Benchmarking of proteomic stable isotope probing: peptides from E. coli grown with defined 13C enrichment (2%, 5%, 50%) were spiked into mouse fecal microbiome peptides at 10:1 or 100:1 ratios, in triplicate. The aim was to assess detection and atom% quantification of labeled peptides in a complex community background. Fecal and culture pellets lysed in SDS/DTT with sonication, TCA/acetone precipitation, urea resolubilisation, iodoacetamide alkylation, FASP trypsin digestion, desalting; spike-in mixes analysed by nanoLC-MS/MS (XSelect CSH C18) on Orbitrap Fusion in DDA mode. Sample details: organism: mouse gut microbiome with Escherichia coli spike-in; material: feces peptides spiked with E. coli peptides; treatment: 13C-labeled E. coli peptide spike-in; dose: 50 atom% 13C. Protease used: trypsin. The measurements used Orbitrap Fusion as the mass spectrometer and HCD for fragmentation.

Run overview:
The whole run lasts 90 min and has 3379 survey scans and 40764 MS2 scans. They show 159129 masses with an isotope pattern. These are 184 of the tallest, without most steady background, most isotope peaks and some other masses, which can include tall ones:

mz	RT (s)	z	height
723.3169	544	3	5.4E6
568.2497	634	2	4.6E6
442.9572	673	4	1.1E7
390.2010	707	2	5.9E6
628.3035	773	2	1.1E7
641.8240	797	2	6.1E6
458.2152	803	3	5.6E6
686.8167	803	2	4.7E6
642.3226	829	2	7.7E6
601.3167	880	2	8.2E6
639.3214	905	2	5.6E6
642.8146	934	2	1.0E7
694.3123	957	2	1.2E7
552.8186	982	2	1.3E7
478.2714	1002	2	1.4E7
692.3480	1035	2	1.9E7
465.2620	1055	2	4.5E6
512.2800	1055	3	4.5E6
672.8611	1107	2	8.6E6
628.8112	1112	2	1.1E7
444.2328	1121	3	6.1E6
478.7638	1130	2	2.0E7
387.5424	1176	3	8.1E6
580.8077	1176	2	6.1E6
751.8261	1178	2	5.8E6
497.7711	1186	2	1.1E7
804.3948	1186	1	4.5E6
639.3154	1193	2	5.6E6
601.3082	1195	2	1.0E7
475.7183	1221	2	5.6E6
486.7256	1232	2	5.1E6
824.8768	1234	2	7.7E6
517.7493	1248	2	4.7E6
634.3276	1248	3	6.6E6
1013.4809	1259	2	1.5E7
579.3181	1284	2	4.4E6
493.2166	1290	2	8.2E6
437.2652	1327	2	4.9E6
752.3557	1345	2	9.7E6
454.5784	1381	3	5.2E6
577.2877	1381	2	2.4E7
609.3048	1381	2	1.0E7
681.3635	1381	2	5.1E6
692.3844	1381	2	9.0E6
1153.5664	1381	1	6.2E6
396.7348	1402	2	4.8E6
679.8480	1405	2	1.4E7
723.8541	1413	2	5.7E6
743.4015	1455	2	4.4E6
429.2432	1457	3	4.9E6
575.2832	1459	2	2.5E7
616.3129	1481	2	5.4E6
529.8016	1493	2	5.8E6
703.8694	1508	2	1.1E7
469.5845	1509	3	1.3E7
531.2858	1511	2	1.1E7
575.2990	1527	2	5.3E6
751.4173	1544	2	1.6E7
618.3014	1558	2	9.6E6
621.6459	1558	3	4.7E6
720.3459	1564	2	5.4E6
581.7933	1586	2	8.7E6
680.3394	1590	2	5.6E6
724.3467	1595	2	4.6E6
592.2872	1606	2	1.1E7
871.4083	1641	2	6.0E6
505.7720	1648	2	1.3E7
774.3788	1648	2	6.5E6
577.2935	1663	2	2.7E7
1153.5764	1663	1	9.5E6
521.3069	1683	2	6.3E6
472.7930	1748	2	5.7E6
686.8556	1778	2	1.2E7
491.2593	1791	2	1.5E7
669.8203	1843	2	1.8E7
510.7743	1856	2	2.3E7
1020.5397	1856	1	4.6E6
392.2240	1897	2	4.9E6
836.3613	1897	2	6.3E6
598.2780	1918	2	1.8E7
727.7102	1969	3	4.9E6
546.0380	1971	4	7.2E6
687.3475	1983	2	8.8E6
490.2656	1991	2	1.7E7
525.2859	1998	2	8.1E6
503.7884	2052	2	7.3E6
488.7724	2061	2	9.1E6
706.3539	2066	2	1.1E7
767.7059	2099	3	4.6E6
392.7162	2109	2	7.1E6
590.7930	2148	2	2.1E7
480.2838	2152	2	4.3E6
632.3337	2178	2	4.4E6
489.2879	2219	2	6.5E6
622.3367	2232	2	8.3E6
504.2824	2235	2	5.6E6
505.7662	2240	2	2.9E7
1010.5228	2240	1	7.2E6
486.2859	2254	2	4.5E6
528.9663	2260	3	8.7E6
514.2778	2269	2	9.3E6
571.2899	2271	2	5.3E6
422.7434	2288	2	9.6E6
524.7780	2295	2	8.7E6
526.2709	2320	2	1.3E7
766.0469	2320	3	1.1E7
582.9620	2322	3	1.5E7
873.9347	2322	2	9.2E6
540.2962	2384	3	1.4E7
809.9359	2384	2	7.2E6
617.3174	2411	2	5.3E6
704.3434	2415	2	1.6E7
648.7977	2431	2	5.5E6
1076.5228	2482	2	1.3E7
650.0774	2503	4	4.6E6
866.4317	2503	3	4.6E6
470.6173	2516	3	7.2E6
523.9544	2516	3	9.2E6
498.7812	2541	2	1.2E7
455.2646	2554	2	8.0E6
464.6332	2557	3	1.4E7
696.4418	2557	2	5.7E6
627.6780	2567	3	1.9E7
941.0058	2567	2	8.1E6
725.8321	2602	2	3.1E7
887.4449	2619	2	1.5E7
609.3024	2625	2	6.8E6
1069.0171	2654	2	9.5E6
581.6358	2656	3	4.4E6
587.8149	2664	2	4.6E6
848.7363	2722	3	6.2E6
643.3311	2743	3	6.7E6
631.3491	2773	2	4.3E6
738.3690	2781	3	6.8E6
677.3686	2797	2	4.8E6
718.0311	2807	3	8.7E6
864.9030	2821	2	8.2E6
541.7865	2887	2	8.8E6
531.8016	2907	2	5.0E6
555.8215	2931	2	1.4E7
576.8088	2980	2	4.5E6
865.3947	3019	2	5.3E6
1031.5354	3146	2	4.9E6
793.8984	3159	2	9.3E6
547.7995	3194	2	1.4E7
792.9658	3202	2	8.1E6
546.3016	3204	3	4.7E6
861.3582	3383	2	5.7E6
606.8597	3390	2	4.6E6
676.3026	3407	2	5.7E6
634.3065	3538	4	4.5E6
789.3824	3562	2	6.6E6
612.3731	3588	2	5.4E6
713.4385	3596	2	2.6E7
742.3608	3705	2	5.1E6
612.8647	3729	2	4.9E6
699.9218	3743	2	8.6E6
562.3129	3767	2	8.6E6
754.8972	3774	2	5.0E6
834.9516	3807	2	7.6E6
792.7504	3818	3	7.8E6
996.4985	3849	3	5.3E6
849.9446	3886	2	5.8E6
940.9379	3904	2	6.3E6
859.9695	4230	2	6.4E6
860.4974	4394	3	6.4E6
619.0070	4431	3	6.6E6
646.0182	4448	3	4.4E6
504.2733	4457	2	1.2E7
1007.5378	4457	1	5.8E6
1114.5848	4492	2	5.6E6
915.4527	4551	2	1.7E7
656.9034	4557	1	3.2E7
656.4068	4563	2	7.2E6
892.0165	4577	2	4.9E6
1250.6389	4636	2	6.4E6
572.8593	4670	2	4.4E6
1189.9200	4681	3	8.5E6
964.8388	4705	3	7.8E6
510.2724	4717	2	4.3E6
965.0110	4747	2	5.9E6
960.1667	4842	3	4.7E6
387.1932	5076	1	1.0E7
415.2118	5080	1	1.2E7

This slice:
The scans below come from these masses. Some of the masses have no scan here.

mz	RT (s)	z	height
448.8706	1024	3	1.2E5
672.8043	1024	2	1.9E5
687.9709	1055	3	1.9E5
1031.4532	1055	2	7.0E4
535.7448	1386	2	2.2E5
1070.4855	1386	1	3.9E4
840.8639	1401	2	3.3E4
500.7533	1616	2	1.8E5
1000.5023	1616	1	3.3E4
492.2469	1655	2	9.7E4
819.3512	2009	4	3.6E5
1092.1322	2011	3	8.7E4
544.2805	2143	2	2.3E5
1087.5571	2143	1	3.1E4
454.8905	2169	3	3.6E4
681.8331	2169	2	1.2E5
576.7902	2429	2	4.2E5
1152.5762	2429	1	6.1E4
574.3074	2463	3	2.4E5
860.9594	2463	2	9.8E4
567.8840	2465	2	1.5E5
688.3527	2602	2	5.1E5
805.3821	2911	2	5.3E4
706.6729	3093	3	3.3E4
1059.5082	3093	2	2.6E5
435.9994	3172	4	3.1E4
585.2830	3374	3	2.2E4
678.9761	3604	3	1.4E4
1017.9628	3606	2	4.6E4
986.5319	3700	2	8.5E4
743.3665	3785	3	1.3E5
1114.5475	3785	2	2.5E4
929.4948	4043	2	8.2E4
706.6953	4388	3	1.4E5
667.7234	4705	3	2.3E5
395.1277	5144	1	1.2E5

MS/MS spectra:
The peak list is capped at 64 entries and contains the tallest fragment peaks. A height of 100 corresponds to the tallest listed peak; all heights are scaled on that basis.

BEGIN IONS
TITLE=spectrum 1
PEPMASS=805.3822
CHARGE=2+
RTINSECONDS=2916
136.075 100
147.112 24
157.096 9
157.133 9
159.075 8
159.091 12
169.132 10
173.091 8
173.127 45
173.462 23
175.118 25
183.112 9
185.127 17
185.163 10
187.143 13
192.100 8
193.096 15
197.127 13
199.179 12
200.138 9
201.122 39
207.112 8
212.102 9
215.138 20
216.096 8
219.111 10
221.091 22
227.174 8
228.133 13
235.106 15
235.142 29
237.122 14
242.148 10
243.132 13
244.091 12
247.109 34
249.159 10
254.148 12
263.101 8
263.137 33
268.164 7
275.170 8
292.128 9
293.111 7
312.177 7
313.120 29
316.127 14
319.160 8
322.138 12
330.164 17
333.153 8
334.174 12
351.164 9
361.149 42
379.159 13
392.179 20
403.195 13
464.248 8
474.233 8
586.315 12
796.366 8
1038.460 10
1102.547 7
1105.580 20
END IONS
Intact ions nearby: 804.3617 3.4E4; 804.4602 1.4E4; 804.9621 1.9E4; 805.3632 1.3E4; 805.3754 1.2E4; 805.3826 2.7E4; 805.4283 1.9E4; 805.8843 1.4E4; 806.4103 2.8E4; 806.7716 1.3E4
Peak annotations:
| m/z | ion |
|---|---|
| 147.112 | y1 +K |
| 275.170 | y3 +GA |
| 796.366 | y7 |
| 1038.460 | y9 +NQ |
| 201.122 | b2 +SI |
| 330.164 | b3 +E |
| 200.138 | y2-18 |
| 183.112 | b2-18 |
| 173.127 | a2 |
Peptide: SIELENQFENMGAK [90%]

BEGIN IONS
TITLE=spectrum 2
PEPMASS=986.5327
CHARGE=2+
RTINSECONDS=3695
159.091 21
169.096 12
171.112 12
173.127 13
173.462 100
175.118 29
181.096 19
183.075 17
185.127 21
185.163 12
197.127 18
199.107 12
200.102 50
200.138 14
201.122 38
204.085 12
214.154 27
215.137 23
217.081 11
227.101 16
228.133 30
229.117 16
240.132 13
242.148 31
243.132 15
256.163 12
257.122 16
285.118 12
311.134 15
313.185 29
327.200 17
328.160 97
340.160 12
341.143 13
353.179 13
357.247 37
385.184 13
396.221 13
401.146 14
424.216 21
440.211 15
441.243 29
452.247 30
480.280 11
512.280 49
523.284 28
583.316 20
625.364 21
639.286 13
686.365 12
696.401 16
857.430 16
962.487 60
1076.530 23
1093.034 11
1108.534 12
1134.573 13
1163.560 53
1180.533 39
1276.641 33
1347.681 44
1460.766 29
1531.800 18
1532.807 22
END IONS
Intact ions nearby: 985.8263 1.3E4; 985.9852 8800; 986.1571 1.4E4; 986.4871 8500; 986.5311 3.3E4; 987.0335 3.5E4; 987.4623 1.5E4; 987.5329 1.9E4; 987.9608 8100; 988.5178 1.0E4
Peak annotations:
| m/z | ion |
|---|---|
| 452.247 | y4 |
| 523.284 | y5 +A |
| 962.487 | y9 |
| 1076.530 | y10 +N |
| 1163.560 | y11 +S |
| 1276.641 | y12 +L |
| 1347.681 | y13 +A |
| 1460.766 | y14 +I |
| 1531.800 | y15 +A |
| 200.102 | b2 +AQ |
| 328.160 | b3 +Q |
| 441.243 | b4 +I |
| 512.280 | b5 +A |
| 625.364 | b6 +I |
| 696.401 | b7 +A |
| 200.138 | y2-18 |
| 201.122 | y2-17 |
| 183.075 | b2-17 |
| 311.134 | b3-17 |
| 424.216 | b4-17 |
| 171.112 | internal-VA |
| 185.127 | internal-IA |
| 199.107 | internal-PE-28 |
| 214.154 | internal-QI-28 |
| 227.101 | internal-PE |
| 242.148 | internal-QI |
| 256.163 | internal-AIA |
| 257.122 | internal-QQ |
| 313.185 | internal-QIA |
| 341.143 | internal-NPE |
| 440.211 | internal-PENV |
| 1532.807 | y15 M+1 |
Peptide: AQQIAIALSNPENVASFAK [99%]

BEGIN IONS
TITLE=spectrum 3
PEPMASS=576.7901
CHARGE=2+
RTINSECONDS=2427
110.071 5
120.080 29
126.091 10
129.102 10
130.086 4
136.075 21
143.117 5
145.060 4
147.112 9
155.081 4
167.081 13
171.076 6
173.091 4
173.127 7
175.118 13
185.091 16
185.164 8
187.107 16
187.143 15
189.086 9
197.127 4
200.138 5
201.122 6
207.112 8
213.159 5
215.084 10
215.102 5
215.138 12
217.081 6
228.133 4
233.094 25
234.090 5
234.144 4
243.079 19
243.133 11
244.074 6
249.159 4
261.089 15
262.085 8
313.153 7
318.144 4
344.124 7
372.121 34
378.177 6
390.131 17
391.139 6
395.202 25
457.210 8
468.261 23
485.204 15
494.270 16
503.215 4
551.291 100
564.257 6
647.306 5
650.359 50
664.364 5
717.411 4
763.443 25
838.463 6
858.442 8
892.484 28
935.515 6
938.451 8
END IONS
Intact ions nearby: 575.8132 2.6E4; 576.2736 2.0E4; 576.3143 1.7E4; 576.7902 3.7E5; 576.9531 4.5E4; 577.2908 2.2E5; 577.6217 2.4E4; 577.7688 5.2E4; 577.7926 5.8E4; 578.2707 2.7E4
Peak annotations:
| m/z | ion |
|---|---|
| 175.118 | y1 +R |
| 395.202 | y3 +GY |
| 494.270 | y4 +V |
| 551.291 | y5 +G |
| 650.359 | y6 +V |
| 763.443 | y7 +L |
| 892.484 | y8 +E |
| 261.089 | b2 +EM |
| 390.131 | b3 +E |
| 503.215 | b4 +L |
| 378.177 | y3-17 |
| 243.079 | b2-18 |
| 372.121 | b3-18 |
| 485.204 | b4-18 |
| 233.094 | a2 |
| 185.164 | internal-LV-28 |
| 213.159 | internal-LV |
| 215.138 | internal-EL-28 |
| 243.133 | internal-EL |
| 136.075 | immonium Y |
Peptide: EMELVGVGYR [99%]

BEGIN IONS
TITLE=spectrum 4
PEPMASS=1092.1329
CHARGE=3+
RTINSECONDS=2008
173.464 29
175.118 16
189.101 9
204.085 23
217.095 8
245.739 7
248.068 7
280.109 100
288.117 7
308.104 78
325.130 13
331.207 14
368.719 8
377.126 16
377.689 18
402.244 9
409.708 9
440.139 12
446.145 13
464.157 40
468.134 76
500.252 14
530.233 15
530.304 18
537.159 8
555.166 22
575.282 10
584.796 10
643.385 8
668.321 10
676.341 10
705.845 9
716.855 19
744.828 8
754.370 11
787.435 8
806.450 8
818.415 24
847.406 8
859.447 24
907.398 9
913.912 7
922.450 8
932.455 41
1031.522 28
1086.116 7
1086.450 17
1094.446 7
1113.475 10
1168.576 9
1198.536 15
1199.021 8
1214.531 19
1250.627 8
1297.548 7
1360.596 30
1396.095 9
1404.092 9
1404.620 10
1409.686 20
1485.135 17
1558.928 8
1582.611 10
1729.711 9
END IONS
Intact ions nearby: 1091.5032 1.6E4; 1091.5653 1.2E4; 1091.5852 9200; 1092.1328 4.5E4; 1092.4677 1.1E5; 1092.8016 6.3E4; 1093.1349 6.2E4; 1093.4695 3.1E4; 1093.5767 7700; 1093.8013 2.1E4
Peak annotations:
| m/z | ion |
|---|---|
| 175.118 | y1 +R |
| 331.207 | y3 +GV |
| 402.244 | y4 +A |
| 530.304 | y5 +Q |
| 643.385 | y6 +I |
| 932.455 | y8 +C[+57.0215]E |
| 1031.522 | y9 +V |
| 1168.576 | y10 +H |
| 584.796 | y10^2+ |
| 1409.686 | y13 +PSG |
| 913.912 | y17^2+ |
| 1360.596 | y25^2+ |
| 308.104 | b2 +C[+57.0215]F |
| 468.134 | b3 +C[+57.0215] |
| 555.166 | b4 +S |
| 537.159 | b4-18 |
| 280.109 | a2 |
| 440.139 | a3 |
| 1086.116 | p-18^3+ |
| 1086.450 | p-17^3+ |
| 248.068 | internal-C[+57.0215]S |
Peptide: C[+57.0215]FC[+57.0215]SPNNGLTC[+57.0215]HEAGC[+57.0215]PSGHVC[+57.0215]EIQAGVR [90%]

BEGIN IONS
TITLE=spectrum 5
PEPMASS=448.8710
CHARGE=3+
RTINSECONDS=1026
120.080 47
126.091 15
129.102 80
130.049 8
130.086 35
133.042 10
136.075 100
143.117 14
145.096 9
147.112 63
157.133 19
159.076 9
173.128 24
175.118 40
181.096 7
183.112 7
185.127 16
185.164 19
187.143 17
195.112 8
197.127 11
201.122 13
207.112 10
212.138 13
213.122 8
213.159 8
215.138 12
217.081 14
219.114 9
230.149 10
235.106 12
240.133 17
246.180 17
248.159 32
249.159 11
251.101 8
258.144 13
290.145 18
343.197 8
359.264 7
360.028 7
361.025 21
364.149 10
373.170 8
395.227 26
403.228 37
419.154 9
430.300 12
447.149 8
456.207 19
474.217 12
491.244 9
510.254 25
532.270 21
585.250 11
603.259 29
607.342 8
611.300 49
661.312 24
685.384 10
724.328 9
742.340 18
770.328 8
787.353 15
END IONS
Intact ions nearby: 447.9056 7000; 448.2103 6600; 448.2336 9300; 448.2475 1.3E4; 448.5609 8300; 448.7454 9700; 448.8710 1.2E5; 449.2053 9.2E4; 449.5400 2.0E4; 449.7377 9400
Peak annotations:
| m/z | ion |
|---|---|
| 147.112 | y1 +K |
| 248.159 | y2 +T |
| 395.227 | y3 +F |
| 510.254 | y4 +D |
| 611.300 | y5 +T |
| 742.340 | y6 +M |
| 258.144 | b2 +KE |
| 373.170 | b3 +D |
| 474.217 | b4 +T |
| 603.259 | b5 +E |
| 129.102 | y1-18 |
| 130.086 | y1-17 |
| 724.328 | y6-18 |
| 240.133 | b2-18 |
| 456.207 | b4-18 |
| 585.250 | b5-18 |
| 230.149 | a2 |
| 364.149 | internal-TDF |
| 120.080 | immonium F |
Peptide: KEDTEMTDFTK [99%]

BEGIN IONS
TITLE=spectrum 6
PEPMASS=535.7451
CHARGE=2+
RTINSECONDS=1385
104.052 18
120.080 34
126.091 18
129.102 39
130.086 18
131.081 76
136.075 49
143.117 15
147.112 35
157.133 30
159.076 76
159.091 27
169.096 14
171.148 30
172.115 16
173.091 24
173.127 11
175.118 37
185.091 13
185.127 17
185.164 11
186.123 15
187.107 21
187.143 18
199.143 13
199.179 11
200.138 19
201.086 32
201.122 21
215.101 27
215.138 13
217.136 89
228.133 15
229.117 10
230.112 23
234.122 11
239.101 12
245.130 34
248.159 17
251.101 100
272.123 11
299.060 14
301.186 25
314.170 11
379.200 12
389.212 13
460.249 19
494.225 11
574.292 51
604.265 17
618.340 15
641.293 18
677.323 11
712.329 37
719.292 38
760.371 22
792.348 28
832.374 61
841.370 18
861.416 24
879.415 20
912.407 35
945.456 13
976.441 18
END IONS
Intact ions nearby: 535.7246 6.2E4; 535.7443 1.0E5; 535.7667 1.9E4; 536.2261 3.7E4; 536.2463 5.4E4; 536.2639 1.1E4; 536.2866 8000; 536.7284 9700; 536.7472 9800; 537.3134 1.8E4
Peak annotations:
| m/z | ion |
|---|---|
| 147.112 | y1 +K |
| 248.159 | y2 +T |
| 379.200 | y3 +M |
| 494.225 | y4 +D |
| 641.293 | y5 +F |
| 712.329 | y6 +A |
| 841.370 | y7 +E |
| 912.407 | y8 +A |
| 159.076 | b2 +SA |
| 230.112 | b3 +A |
| 129.102 | y1-18 |
| 130.086 | y1-17 |
| 131.081 | a2 |
| 272.123 | internal-AAE |
| 104.052 | immonium M |
| 120.080 | immonium F |
Peptide: SAAEAFDMTK [99%]

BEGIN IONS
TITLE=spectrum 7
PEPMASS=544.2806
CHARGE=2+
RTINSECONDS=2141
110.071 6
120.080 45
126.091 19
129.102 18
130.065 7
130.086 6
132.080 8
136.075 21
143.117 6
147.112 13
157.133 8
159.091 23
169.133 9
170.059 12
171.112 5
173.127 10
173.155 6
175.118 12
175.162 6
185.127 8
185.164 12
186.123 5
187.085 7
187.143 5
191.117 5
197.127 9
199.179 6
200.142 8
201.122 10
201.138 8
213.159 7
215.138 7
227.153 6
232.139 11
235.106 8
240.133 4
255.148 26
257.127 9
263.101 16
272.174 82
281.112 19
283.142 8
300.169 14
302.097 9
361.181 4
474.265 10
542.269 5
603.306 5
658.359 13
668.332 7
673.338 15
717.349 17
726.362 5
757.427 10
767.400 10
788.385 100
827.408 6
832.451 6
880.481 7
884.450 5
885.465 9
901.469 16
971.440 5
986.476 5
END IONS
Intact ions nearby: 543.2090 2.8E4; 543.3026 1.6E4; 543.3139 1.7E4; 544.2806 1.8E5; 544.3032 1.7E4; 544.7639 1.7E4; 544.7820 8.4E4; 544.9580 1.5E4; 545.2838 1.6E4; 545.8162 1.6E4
Peak annotations:
| m/z | ion |
|---|---|
| 175.118 | y1 +R |
| 232.139 | y2 +G |
| 361.181 | y3 +E |
| 474.265 | y4 +L |
| 603.306 | y5 +E |
| 717.349 | y6 +N |
| 788.385 | y7 +A |
| 901.469 | y8 +I |
| 300.169 | b2 +WI |
| 884.450 | y8-17 |
| 272.174 | a2 |
| 159.091 | immonium W |
Peptide: WIANELEGR [99%]

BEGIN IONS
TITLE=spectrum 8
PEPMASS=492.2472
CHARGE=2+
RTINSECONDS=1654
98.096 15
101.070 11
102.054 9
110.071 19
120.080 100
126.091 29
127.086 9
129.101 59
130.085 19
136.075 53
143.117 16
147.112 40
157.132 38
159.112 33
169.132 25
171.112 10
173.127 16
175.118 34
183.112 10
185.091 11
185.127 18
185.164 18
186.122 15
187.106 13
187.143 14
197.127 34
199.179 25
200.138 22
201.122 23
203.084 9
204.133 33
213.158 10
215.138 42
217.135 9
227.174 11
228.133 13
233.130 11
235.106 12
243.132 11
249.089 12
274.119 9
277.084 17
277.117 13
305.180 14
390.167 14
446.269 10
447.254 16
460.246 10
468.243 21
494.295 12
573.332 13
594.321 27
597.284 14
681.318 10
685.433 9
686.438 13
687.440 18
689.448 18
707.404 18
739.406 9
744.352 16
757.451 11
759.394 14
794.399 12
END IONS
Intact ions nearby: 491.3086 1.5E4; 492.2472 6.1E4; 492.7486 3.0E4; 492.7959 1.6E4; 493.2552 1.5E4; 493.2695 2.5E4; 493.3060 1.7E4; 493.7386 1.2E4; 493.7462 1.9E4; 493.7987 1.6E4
Peak annotations:
| m/z | ion |
|---|---|
| 147.112 | y1 +K |
| 204.133 | y2 +G |
| 447.254 | y5 +GSV |
| 594.321 | y6 +F |
| 707.404 | y7 +L |
| 277.084 | b2 +M[+15.9949]E |
| 390.167 | b3 +L |
| 129.101 | y1-18 |
| 130.085 | y1-17 |
| 186.122 | y2-18 |
| 187.106 | y2-17 |
| 249.089 | a2 |
| 460.246 | p-64^2+ |
| 102.054 | immonium E |
| 120.080 | immonium F |
Peptide: M[+15.9949]ELFGSVGK [99%]

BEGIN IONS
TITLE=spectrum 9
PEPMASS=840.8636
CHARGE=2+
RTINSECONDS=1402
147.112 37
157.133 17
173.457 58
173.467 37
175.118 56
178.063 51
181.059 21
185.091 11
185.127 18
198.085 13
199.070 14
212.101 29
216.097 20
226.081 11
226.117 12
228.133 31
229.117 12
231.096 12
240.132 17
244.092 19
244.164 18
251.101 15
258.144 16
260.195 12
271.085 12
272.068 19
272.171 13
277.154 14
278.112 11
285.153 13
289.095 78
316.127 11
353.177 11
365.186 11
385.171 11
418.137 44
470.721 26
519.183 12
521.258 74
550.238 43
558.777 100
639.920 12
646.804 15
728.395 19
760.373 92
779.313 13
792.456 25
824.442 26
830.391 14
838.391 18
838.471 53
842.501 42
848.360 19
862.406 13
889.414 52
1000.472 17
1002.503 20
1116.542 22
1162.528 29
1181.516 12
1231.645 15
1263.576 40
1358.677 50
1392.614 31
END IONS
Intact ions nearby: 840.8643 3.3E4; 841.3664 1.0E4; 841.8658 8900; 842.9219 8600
Peak annotations:
| m/z | ion |
|---|---|
| 175.118 | y1 +R |
| 550.238 | y4 +SC[+57.0215]Q |
| 760.373 | y6 +PI |
| 889.414 | y7 +E |
| 1002.503 | y8 +I |
| 1162.528 | y9 +C[+57.0215] |
| 1263.576 | y10 +T |
| 1392.614 | y11 +E |
| 289.095 | b2 +C[+57.0215]Q |
| 418.137 | b3 +E |
| 519.183 | b4 +T |
| 271.085 | b2-18 |
| 272.068 | b2-17 |
Peptide: C[+57.0215]QETC[+57.0215]IEPISC[+57.0215]QR [99%]

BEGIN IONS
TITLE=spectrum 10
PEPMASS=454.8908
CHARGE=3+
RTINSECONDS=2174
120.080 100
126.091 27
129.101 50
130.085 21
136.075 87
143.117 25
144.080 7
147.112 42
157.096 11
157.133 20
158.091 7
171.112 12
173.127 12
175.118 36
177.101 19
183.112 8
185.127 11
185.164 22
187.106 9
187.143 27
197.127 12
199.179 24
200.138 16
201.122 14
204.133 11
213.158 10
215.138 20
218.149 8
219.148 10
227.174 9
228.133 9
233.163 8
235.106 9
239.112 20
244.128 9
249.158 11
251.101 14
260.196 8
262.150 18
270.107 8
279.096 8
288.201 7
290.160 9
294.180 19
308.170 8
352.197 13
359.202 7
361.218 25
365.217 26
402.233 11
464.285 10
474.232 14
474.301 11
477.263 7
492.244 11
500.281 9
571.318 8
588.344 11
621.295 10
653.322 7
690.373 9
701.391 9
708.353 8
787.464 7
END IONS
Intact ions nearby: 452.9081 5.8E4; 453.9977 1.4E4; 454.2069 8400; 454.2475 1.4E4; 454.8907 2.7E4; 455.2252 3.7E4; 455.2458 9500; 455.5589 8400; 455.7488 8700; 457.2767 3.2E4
Peak annotations:
| m/z | ion |
|---|---|
| 147.112 | y1 +K |
| 294.180 | y2 +F |
| 365.217 | y3 +A |
| 183.112 | y3^2+ |
| 464.285 | y4 +V |
| 708.353 | y6 +DE |
| 244.128 | b2 +KD |
| 492.244 | b4 +FT |
| 129.101 | y1-18 |
| 130.085 | y1-17 |
| 474.232 | b4-18 |
| 120.080 | immonium F |
| 136.075 | immonium Y |
Peptide: KDFTYDEVAFK [99%]

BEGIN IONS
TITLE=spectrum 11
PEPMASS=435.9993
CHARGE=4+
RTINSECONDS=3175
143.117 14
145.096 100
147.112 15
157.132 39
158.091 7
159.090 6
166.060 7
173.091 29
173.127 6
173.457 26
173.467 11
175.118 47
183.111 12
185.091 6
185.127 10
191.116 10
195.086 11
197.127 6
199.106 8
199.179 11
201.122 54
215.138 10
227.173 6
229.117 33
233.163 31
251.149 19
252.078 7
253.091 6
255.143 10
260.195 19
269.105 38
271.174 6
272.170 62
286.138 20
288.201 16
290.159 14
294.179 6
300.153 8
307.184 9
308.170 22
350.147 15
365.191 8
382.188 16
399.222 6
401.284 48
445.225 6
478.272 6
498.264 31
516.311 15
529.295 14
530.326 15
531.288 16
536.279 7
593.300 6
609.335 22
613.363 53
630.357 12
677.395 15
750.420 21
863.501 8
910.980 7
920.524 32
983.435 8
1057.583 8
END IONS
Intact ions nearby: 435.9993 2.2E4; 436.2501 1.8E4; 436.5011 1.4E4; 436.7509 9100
Peak annotations:
| m/z | ion |
|---|---|
| 175.118 | y1 +R |
| 288.201 | y2 +I |
| 401.284 | y3 +L |
| 516.311 | y4 +D |
| 613.363 | y5 +P |
| 307.184 | y5^2+ |
| 750.420 | y6 +H |
| 863.501 | y7 +L |
| 920.524 | y8 +G |
| 1057.583 | y9 +H |
| 529.295 | y9^2+ |
| 173.091 | b2 +TA |
| 158.091 | y1-17 |
| 271.174 | y2-17 |
| 145.096 | a2 |
| 286.138 | internal-DLG |
| 300.153 | internal-AID |
| 308.170 | internal-GIH |
| 365.191 | internal-GIHG |
| 399.222 | internal-IDLG |
| 445.225 | internal-HGLH |
Peptide: TAIDLGIHGLHPDLIR [99%]

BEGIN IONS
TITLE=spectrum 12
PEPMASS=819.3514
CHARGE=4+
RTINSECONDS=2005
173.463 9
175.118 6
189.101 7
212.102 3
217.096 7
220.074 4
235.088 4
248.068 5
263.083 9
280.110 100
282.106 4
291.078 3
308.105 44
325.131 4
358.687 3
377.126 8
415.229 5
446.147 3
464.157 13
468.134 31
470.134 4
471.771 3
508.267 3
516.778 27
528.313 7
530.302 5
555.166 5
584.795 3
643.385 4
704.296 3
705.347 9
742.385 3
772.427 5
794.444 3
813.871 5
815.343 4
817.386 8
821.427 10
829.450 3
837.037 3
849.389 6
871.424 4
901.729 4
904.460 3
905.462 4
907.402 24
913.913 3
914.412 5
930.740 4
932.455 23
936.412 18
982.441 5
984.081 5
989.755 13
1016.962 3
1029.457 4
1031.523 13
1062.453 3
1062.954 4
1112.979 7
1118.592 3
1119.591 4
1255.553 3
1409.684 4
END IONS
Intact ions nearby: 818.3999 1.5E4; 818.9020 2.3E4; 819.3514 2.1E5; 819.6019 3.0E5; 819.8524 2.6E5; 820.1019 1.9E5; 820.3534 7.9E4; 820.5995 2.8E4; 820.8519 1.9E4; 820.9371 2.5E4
The same neutral mass as scan 4, in a different charge state and at about the same time. Shared peaks include scan 4's y1, y5, y6, y8, y9, y10^2+, y13 and y17^2+.
Peak annotations:
| m/z | ion |
|---|---|
| 175.118 | y1 +R |
| 530.302 | y5 |
| 643.385 | y6 +I |
| 772.427 | y7 +E |
| 932.455 | y8 +C[+57.0215] |
| 1031.523 | y9 +V |
| 584.795 | y10^2+ +H |
| 1409.684 | y13 +PSG |
| 705.347 | y13^2+ |
| 813.871 | y15^2+ +GC[+57.0215] |
| 849.389 | y16^2+ +A |
| 913.913 | y17^2+ +E |
| 982.441 | y18^2+ +H |
| 1062.453 | y19^2+ +C[+57.0215] |
| 1112.979 | y20^2+ +T |
| 837.037 | y23^3+ +NGL |
| 907.402 | y25^3+ +PN |
| 936.412 | y26^3+ +S |
| 989.755 | y27^3+ +C[+57.0215] |
| 308.105 | b2 +C[+57.0215]F |
| 468.134 | b3 +C[+57.0215] |
| 555.166 | b4 +S |
| 280.110 | a2 |
| 212.102 | internal-PN |
| 220.074 | internal-C[+57.0215]S-28 |
| 248.068 | internal-C[+57.0215]S |
| 914.412 | y17^2+ M+1 |
| 1062.954 | y19^2+ M+1 |
Peptide: C[+57.0215]FC[+57.0215]SPNNGLTC[+57.0215]HEAGC[+57.0215]PSGHVC[+57.0215]EIQAGVR [99%]

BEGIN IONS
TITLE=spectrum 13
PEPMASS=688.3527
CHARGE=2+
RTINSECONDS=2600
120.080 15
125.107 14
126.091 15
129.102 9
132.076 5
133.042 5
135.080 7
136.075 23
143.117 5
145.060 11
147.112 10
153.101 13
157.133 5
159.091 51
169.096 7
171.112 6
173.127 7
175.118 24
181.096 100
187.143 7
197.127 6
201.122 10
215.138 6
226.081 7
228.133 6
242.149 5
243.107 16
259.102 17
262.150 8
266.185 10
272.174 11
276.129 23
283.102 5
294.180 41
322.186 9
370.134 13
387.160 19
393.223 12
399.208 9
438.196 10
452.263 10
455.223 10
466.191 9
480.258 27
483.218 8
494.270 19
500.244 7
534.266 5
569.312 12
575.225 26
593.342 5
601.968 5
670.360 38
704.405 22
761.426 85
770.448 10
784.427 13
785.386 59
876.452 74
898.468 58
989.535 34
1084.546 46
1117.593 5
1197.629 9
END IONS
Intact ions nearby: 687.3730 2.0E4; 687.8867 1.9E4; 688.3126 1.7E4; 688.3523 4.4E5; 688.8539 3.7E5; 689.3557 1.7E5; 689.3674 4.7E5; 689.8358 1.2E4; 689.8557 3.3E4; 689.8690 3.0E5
Peak annotations:
| m/z | ion |
|---|---|
| 175.118 | y1 +R |
| 322.186 | y2 +F |
| 393.223 | y3 +A |
| 494.270 | y4 +T |
| 704.405 | y6 +PI |
| 761.426 | y7 +G |
| 876.452 | y8 +D |
| 989.535 | y9 +L |
| 1117.593 | y10 +Q |
| 145.060 | b2 +SG |
| 259.102 | b3 +N |
| 387.160 | b4 +Q |
| 500.244 | b5 +L |
| 370.134 | b4-17 |
| 483.218 | b5-17 |
| 120.080 | immonium F |
Peptide: SGNQLDGPITAFR [99%]

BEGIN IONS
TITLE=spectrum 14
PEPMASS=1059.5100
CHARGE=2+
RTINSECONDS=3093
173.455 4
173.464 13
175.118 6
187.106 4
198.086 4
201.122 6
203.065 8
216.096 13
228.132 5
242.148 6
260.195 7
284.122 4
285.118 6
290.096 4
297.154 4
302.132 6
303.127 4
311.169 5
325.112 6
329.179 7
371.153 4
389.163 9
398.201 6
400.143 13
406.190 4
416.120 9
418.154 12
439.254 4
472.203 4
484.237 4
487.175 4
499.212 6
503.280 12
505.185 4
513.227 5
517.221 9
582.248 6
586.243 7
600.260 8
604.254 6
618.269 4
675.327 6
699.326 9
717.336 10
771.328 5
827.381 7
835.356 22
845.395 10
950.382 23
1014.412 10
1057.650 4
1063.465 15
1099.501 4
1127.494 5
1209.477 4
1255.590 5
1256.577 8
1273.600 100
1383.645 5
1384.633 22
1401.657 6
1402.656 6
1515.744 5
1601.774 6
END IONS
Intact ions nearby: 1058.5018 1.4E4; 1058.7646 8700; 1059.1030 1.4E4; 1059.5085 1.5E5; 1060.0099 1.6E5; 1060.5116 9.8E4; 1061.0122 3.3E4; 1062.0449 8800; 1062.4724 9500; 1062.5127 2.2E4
Peak annotations:
| m/z | ion |
|---|---|
| 260.195 | y2 +IK |
| 503.280 | y4 +NE |
| 675.327 | y6 +GD |
| 835.356 | y7 +C[+57.0215] |
| 950.382 | y8 +D |
| 1063.465 | y9 +L |
| 1273.600 | y11 +PL |
| 1401.657 | y12 +Q |
| 1601.774 | y14 +SL |
| 187.106 | b2 +VS |
| 302.132 | b3 +D |
| 389.163 | b4 +S |
| 517.221 | b5 +Q |
| 604.254 | b6 +S |
| 717.336 | b7 +L |
| 845.395 | b8 +Q |
| 1255.590 | y11-18 |
| 1256.577 | y11-17 |
| 1383.645 | y12-18 |
| 1384.633 | y12-17 |
| 284.122 | b3-18 |
| 371.153 | b4-18 |
| 499.212 | b5-18 |
| 586.243 | b6-18 |
| 699.326 | b7-18 |
| 827.381 | b8-18 |
| 198.086 | internal-SQ-18 |
| 201.122 | internal-SL |
| 203.065 | internal-SD |
| 216.096 | internal-SQ |
| 242.148 | internal-LQ |
| 285.118 | internal-SQS-18 |
| 290.096 | internal-SDS |
| 303.127 | internal-SQS |
| 311.169 | internal-QSL-18 |
| 329.179 | internal-QSL |
| 418.154 | internal-SDSQ |
| 439.254 | internal-PLLD |
| 472.203 | internal-DNEI |
| 1402.656 | y12 M+1 |
Peptide: VSDSQSLQPLLDC[+57.0215]GDNEIK [99%]

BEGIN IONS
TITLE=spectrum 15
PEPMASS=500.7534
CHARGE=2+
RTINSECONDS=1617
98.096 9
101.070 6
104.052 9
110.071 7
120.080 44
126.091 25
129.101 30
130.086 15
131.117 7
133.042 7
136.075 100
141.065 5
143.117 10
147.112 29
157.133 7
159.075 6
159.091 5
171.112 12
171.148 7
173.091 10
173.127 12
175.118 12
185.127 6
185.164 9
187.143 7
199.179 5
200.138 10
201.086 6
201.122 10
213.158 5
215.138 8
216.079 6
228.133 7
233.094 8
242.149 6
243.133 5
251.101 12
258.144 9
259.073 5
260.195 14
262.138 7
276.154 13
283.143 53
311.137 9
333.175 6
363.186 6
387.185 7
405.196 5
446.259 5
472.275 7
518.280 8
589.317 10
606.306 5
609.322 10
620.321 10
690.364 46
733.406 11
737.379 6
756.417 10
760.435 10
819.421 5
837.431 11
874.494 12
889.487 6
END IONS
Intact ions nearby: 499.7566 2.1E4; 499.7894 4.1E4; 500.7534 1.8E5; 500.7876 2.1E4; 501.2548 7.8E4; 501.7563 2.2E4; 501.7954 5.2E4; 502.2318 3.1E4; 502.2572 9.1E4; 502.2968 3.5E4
Peak annotations:
| m/z | ion |
|---|---|
| 147.112 | y1 +K |
| 276.154 | y2 +E |
| 405.196 | y3 +E |
| 518.280 | y4 +L |
| 589.317 | y5 +A |
| 690.364 | y6 +T |
| 837.431 | y7 +F |
| 311.137 | b2 +YF |
| 129.101 | y1-18 |
| 130.086 | y1-17 |
| 258.144 | y2-18 |
| 387.185 | y3-18 |
| 819.421 | y7-18 |
| 283.143 | a2 |
| 157.133 | internal-AL-28 |
| 173.091 | internal-TA |
| 185.127 | internal-AL |
| 215.138 | internal-LE-28 |
| 243.133 | internal-LE |
| 120.080 | immonium F |
| 136.075 | immonium Y |
Peptide: YFTALEEK [99%]

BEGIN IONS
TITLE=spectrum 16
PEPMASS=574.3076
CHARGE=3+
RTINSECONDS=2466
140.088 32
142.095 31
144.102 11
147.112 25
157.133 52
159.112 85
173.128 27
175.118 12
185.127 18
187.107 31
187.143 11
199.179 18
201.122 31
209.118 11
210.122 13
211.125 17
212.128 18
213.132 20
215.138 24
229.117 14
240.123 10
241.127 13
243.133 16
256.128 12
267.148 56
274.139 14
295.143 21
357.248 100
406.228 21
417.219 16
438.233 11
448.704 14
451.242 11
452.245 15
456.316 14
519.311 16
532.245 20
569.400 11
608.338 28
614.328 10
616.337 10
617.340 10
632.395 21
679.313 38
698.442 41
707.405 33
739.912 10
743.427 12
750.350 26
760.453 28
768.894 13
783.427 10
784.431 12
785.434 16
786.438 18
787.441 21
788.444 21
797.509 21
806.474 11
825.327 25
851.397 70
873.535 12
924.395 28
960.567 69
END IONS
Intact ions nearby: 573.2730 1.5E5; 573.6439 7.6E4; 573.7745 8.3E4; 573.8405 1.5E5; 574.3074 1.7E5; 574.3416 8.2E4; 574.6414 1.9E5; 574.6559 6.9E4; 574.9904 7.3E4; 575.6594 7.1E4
Peak annotations:
| m/z | ion |
|---|---|
| 147.112 | y1 +K |
| 357.248 | y3 +PL |
| 456.316 | y4 +V |
| 569.400 | y5 +I |
| 698.442 | y6 +E |
| 797.509 | y7 +V |
| 768.894 | y13^2+ |
| 185.127 | b2 +AI |
| 825.327 | b7 |
| 924.395 | b8 +V |
| 157.133 | a2 |
Peptide: AIC[+57.0215]NHDNVVEIVPLK [99%]

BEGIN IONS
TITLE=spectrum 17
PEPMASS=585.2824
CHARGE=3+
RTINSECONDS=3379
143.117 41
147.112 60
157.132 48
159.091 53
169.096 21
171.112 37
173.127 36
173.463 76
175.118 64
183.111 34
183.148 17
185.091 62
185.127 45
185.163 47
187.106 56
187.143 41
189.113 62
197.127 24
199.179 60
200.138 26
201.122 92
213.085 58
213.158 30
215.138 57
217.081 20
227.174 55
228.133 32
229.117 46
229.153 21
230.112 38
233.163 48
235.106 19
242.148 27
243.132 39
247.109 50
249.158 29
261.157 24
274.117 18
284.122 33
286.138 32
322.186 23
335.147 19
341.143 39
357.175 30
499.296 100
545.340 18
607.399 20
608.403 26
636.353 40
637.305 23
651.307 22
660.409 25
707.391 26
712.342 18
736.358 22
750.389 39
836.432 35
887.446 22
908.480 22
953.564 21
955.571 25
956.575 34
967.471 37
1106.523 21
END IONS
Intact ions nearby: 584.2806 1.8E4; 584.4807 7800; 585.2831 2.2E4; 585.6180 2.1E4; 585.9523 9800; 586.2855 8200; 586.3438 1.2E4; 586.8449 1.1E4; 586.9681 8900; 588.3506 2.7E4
Peak annotations:
| m/z | ion |
|---|---|
| 175.118 | y1 +R |
| 499.296 | y4 +PNL |
| 636.353 | y5 +H |
| 707.391 | y6 +A |
| 836.432 | y7 +E |
| 967.471 | y8 +M |
| 213.085 | b2 +DP |
| 284.122 | b3 +A |
| 341.143 | b4 +G |
| 185.091 | a2 |
| 242.148 | internal-AGL |
| 286.138 | internal-GLD |
| 357.175 | internal-AGLD |
Peptide: DPAGLDAFMEAHPNLR [99%]

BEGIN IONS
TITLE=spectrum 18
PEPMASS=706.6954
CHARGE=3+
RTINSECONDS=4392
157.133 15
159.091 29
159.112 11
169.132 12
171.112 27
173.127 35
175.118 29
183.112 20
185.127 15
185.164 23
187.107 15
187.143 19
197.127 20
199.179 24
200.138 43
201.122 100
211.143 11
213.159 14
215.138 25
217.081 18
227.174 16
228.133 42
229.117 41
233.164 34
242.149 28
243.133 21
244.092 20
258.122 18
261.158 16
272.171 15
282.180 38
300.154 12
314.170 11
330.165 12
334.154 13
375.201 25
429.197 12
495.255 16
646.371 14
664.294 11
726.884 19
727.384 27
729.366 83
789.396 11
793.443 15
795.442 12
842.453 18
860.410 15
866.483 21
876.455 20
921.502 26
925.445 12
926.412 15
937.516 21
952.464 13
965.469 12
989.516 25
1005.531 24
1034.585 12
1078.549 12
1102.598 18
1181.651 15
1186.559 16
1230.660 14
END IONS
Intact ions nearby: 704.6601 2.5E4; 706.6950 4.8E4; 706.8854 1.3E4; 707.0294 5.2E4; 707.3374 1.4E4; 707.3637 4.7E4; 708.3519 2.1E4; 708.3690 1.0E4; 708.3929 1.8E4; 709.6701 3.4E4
Peak annotations:
| m/z | ion |
|---|---|
| 495.255 | y4 |
| 729.366 | y6 +PH |
| 842.453 | y7 +L |
| 989.516 | y8 +F |
| 1102.598 | y9 +L |
| 1230.660 | y11 +GA |
| 860.410 | y15^2+ |
| 201.122 | b2 +LS |
| 183.112 | b2-18 |
| 282.180 | b3-18 |
| 173.127 | a2 |
| 242.149 | internal-GAL |
| 314.170 | internal-VVD |
Peptide: LSVVDMNEGALFLPHFNSK [90%]

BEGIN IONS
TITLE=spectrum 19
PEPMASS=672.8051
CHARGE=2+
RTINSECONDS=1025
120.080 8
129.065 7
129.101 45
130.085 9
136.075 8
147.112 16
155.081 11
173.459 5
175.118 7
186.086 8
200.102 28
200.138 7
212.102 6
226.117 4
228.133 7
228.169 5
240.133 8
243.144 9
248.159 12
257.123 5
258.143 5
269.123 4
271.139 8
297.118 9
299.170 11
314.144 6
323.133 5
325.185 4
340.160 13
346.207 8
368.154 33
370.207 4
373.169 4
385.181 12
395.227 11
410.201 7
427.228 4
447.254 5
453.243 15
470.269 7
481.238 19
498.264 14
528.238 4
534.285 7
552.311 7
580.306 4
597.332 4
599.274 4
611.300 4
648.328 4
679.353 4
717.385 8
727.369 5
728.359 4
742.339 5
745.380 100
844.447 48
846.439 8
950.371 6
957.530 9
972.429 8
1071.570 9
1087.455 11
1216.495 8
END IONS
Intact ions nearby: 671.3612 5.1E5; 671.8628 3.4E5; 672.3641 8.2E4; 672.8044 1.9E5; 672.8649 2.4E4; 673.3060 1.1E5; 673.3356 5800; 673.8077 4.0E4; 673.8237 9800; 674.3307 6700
The same neutral mass as scan 5, at another charge and at about the same time. The peaks in common include scan 5's b2, b3, y1, y2, y3, y5 and y6.
Peak annotations:
| m/z | ion |
|---|---|
| 147.112 | y1 +K |
| 248.159 | y2 +T |
| 395.227 | y3 +F |
| 611.300 | y5 +TD |
| 742.339 | y6 +M |
| 972.429 | y8 +TE |
| 1087.455 | y9 +D |
| 1216.495 | y10 +E |
| 258.143 | b2 +KE |
| 373.169 | b3 +D |
| 950.371 | b8 |
| 129.101 | y1-18 |
| 130.085 | y1-17 |
| 240.133 | b2-18 |
| 120.080 | immonium F |
Peptide: KEDTEMTDFTK [99%]

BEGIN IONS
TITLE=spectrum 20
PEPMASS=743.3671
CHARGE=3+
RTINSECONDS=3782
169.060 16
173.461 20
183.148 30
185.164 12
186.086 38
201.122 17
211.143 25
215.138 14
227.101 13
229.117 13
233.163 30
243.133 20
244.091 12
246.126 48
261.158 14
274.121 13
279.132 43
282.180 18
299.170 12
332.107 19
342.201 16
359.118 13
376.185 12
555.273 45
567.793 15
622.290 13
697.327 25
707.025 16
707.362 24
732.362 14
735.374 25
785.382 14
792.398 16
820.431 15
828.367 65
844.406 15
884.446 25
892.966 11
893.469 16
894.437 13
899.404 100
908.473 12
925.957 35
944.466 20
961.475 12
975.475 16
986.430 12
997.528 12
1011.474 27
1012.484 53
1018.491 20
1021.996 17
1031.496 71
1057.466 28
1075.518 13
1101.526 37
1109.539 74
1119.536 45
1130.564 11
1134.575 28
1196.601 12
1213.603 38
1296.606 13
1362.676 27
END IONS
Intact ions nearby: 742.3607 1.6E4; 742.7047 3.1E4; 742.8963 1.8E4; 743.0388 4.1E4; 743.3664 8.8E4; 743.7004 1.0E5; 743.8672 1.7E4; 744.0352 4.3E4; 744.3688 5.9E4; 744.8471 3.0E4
Peak annotations:
| m/z | ion |
|---|---|
| 279.132 | y2 +PY |
| 697.327 | y5 +DRF |
| 828.367 | y6 +M |
| 899.404 | y7 +A |
| 1012.484 | y8 +L |
| 1109.539 | y9 +P |
| 555.273 | y9^2+ |
| 1021.996 | y18^2+ |
| 186.086 | b2 +GQ |
| 299.170 | b3 +L |
| 622.290 | b6 +EGH |
| 735.374 | b7 +L |
| 792.398 | b8 +G |
| 1018.491 | b10 +PE |
| 1119.536 | b11 +T |
| 975.475 | b18^2+ |
| 169.060 | b2-17 |
| 1101.526 | b11-18 |
| 183.148 | internal-PL-28 |
| 211.143 | internal-PL |
| 215.138 | internal-LE-28 |
| 227.101 | internal-PE |
| 243.133 | internal-LE |
| 282.180 | internal-PLA |
Peptide: GQLEGHLGPETPLAMDRFPY [99%]

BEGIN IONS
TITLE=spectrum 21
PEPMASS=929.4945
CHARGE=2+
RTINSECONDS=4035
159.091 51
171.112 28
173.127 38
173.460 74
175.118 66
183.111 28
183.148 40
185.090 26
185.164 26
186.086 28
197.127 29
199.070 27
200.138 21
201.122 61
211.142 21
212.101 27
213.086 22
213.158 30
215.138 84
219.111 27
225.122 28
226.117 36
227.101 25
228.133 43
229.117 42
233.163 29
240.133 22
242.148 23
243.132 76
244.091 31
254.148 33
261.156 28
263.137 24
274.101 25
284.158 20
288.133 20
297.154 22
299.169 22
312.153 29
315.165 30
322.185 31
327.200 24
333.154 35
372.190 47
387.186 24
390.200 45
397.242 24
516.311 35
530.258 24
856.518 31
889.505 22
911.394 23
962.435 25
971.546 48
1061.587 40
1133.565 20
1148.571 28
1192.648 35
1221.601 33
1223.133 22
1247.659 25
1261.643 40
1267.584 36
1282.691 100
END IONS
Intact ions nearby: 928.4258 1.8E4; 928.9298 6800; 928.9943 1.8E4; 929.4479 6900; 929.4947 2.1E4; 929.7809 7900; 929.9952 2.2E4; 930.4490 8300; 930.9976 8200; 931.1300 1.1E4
Peak annotations: none made
Peptide: none found

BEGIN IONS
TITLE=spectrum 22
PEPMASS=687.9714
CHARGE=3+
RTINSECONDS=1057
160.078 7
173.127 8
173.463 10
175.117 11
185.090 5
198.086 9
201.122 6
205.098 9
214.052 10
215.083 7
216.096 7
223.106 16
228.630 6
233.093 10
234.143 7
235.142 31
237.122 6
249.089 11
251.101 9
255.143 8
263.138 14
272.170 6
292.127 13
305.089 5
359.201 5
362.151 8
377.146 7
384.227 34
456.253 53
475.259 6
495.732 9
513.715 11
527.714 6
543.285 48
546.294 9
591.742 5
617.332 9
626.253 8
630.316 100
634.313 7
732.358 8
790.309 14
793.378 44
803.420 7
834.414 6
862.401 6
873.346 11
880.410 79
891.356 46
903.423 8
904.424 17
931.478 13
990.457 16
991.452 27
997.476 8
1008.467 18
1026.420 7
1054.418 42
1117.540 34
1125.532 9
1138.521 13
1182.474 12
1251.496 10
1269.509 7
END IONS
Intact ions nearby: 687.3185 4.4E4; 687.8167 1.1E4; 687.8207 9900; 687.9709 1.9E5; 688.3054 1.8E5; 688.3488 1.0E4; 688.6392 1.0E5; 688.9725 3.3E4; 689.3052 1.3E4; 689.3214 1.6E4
Peak annotations:
| m/z | ion |
|---|---|
| 175.117 | y1 +R |
| 272.170 | y2 +P |
| 359.201 | y3 +S |
| 456.253 | y4 +P |
| 228.630 | y4^2+ |
| 543.285 | y5 +S |
| 630.316 | y6 +S |
| 793.378 | y7 +Y |
| 880.410 | y8 +S |
| 1008.467 | y9 +Q |
| 305.089 | b3 +SGC[+57.0215] |
| 790.309 | b7 |
| 891.356 | b8 +T |
| 1054.418 | b9 +Y |
| 527.714 | b9^2+ |
| 1182.474 | b10 +Q |
| 591.742 | b10^2+ |
| 1269.509 | b11 +S |
| 255.143 | y2-17 |
| 263.138 | y5-18^2+ |
| 862.401 | y8-18 |
| 990.457 | y9-18 |
| 495.732 | y9-18^2+ |
| 873.346 | b8-18 |
| 1251.496 | b11-18 |
| 626.253 | b11-18^2+ |
| 1026.420 | a9 |
| 185.090 | internal-SP |
| 198.086 | internal-QS-18 |
| 216.096 | internal-QS |
| 223.106 | internal-SY-28 |
| 251.101 | internal-SY |
| 292.127 | internal-YQ |
Peptide: SGC[+57.0215]VRDDTYQSYSSPSPR [99%]

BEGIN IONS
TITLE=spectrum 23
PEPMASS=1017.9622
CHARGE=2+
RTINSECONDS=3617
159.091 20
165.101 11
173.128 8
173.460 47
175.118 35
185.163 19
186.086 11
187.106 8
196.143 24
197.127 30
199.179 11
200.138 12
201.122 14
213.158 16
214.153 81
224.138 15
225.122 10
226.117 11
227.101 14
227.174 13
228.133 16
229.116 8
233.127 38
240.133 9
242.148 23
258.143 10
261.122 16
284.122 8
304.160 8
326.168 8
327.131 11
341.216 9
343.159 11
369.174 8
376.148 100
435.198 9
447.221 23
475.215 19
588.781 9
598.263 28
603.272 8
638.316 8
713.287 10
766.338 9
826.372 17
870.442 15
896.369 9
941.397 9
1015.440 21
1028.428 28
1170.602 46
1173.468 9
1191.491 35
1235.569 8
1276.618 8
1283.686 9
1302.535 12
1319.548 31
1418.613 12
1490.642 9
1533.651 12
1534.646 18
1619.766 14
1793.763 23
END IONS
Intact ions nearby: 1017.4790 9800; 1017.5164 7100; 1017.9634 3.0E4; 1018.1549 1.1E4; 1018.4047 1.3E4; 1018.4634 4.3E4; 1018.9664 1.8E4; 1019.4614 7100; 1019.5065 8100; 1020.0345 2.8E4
Peak annotations:
| m/z | ion |
|---|---|
| 175.118 | y1 +R |
| 304.160 | y2 +E |
| 435.198 | y3 +M |
| 598.263 | y4 +Y |
| 713.287 | y5 +D |
| 826.372 | y6 +I |
| 941.397 | y7 +D |
| 1028.428 | y8 +S |
| 1191.491 | y9 +Y |
| 1319.548 | y10 +Q |
| 1418.613 | y11 +V |
| 1533.651 | y12 +D |
| 1793.763 | y14 +PY |
| 242.148 | b2 +QI |
| 224.138 | b2-18 |
| 225.122 | b2-17 |
| 214.153 | a2 |
| 343.159 | internal-DVQ |
| 376.148 | internal-PYD |
| 475.215 | internal-PYDV |
| 603.272 | internal-PYDVQ |
| 766.338 | internal-PYDVQY |
| 1534.646 | y12 M+1 |
Peptide: QIPYDVQYSDIDYMER [99%]

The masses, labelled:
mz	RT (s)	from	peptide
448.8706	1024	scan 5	KEDTEMTDFTK
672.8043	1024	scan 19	KEDTEMTDFTK
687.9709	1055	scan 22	SGC[+57.0215]VRDDTYQSYSSPSPR
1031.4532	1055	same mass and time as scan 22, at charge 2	SGC[+57.0215]VRDDTYQSYSSPSPR
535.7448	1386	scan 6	SAAEAFDMTK
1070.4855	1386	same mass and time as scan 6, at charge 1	SAAEAFDMTK
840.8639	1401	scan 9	C[+57.0215]QETC[+57.0215]IEPISC[+57.0215]QR
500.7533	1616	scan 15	YFTALEEK
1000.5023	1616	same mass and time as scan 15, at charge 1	YFTALEEK
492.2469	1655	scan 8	M[+15.9949]ELFGSVGK
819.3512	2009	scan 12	C[+57.0215]FC[+57.0215]SPNNGLTC[+57.0215]HEAGC[+57.0215]PSGHVC[+57.0215]EIQAGVR
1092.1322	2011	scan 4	C[+57.0215]FC[+57.0215]SPNNGLTC[+57.0215]HEAGC[+57.0215]PSGHVC[+57.0215]EIQAGVR
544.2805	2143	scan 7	WIANELEGR
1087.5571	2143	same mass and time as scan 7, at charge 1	WIANELEGR
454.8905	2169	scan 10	KDFTYDEVAFK
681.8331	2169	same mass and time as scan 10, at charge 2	KDFTYDEVAFK
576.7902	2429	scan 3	EMELVGVGYR
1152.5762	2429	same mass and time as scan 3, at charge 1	EMELVGVGYR
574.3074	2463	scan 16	AIC[+57.0215]NHDNVVEIVPLK
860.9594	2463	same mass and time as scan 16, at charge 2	AIC[+57.0215]NHDNVVEIVPLK
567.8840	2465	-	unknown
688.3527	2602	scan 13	SGNQLDGPITAFR
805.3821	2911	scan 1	SIELENQFENMGAK
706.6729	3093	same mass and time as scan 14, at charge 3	VSDSQSLQPLLDC[+57.0215]GDNEIK
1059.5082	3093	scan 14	VSDSQSLQPLLDC[+57.0215]GDNEIK
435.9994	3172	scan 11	TAIDLGIHGLHPDLIR
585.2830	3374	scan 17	DPAGLDAFMEAHPNLR
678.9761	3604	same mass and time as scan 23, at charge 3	QIPYDVQYSDIDYMER
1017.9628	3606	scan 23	QIPYDVQYSDIDYMER
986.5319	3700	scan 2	AQQIAIALSNPENVASFAK
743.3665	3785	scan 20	GQLEGHLGPETPLAMDRFPY
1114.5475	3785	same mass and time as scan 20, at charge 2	GQLEGHLGPETPLAMDRFPY
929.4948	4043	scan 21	unknown
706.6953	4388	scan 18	LSVVDMNEGALFLPHFNSK
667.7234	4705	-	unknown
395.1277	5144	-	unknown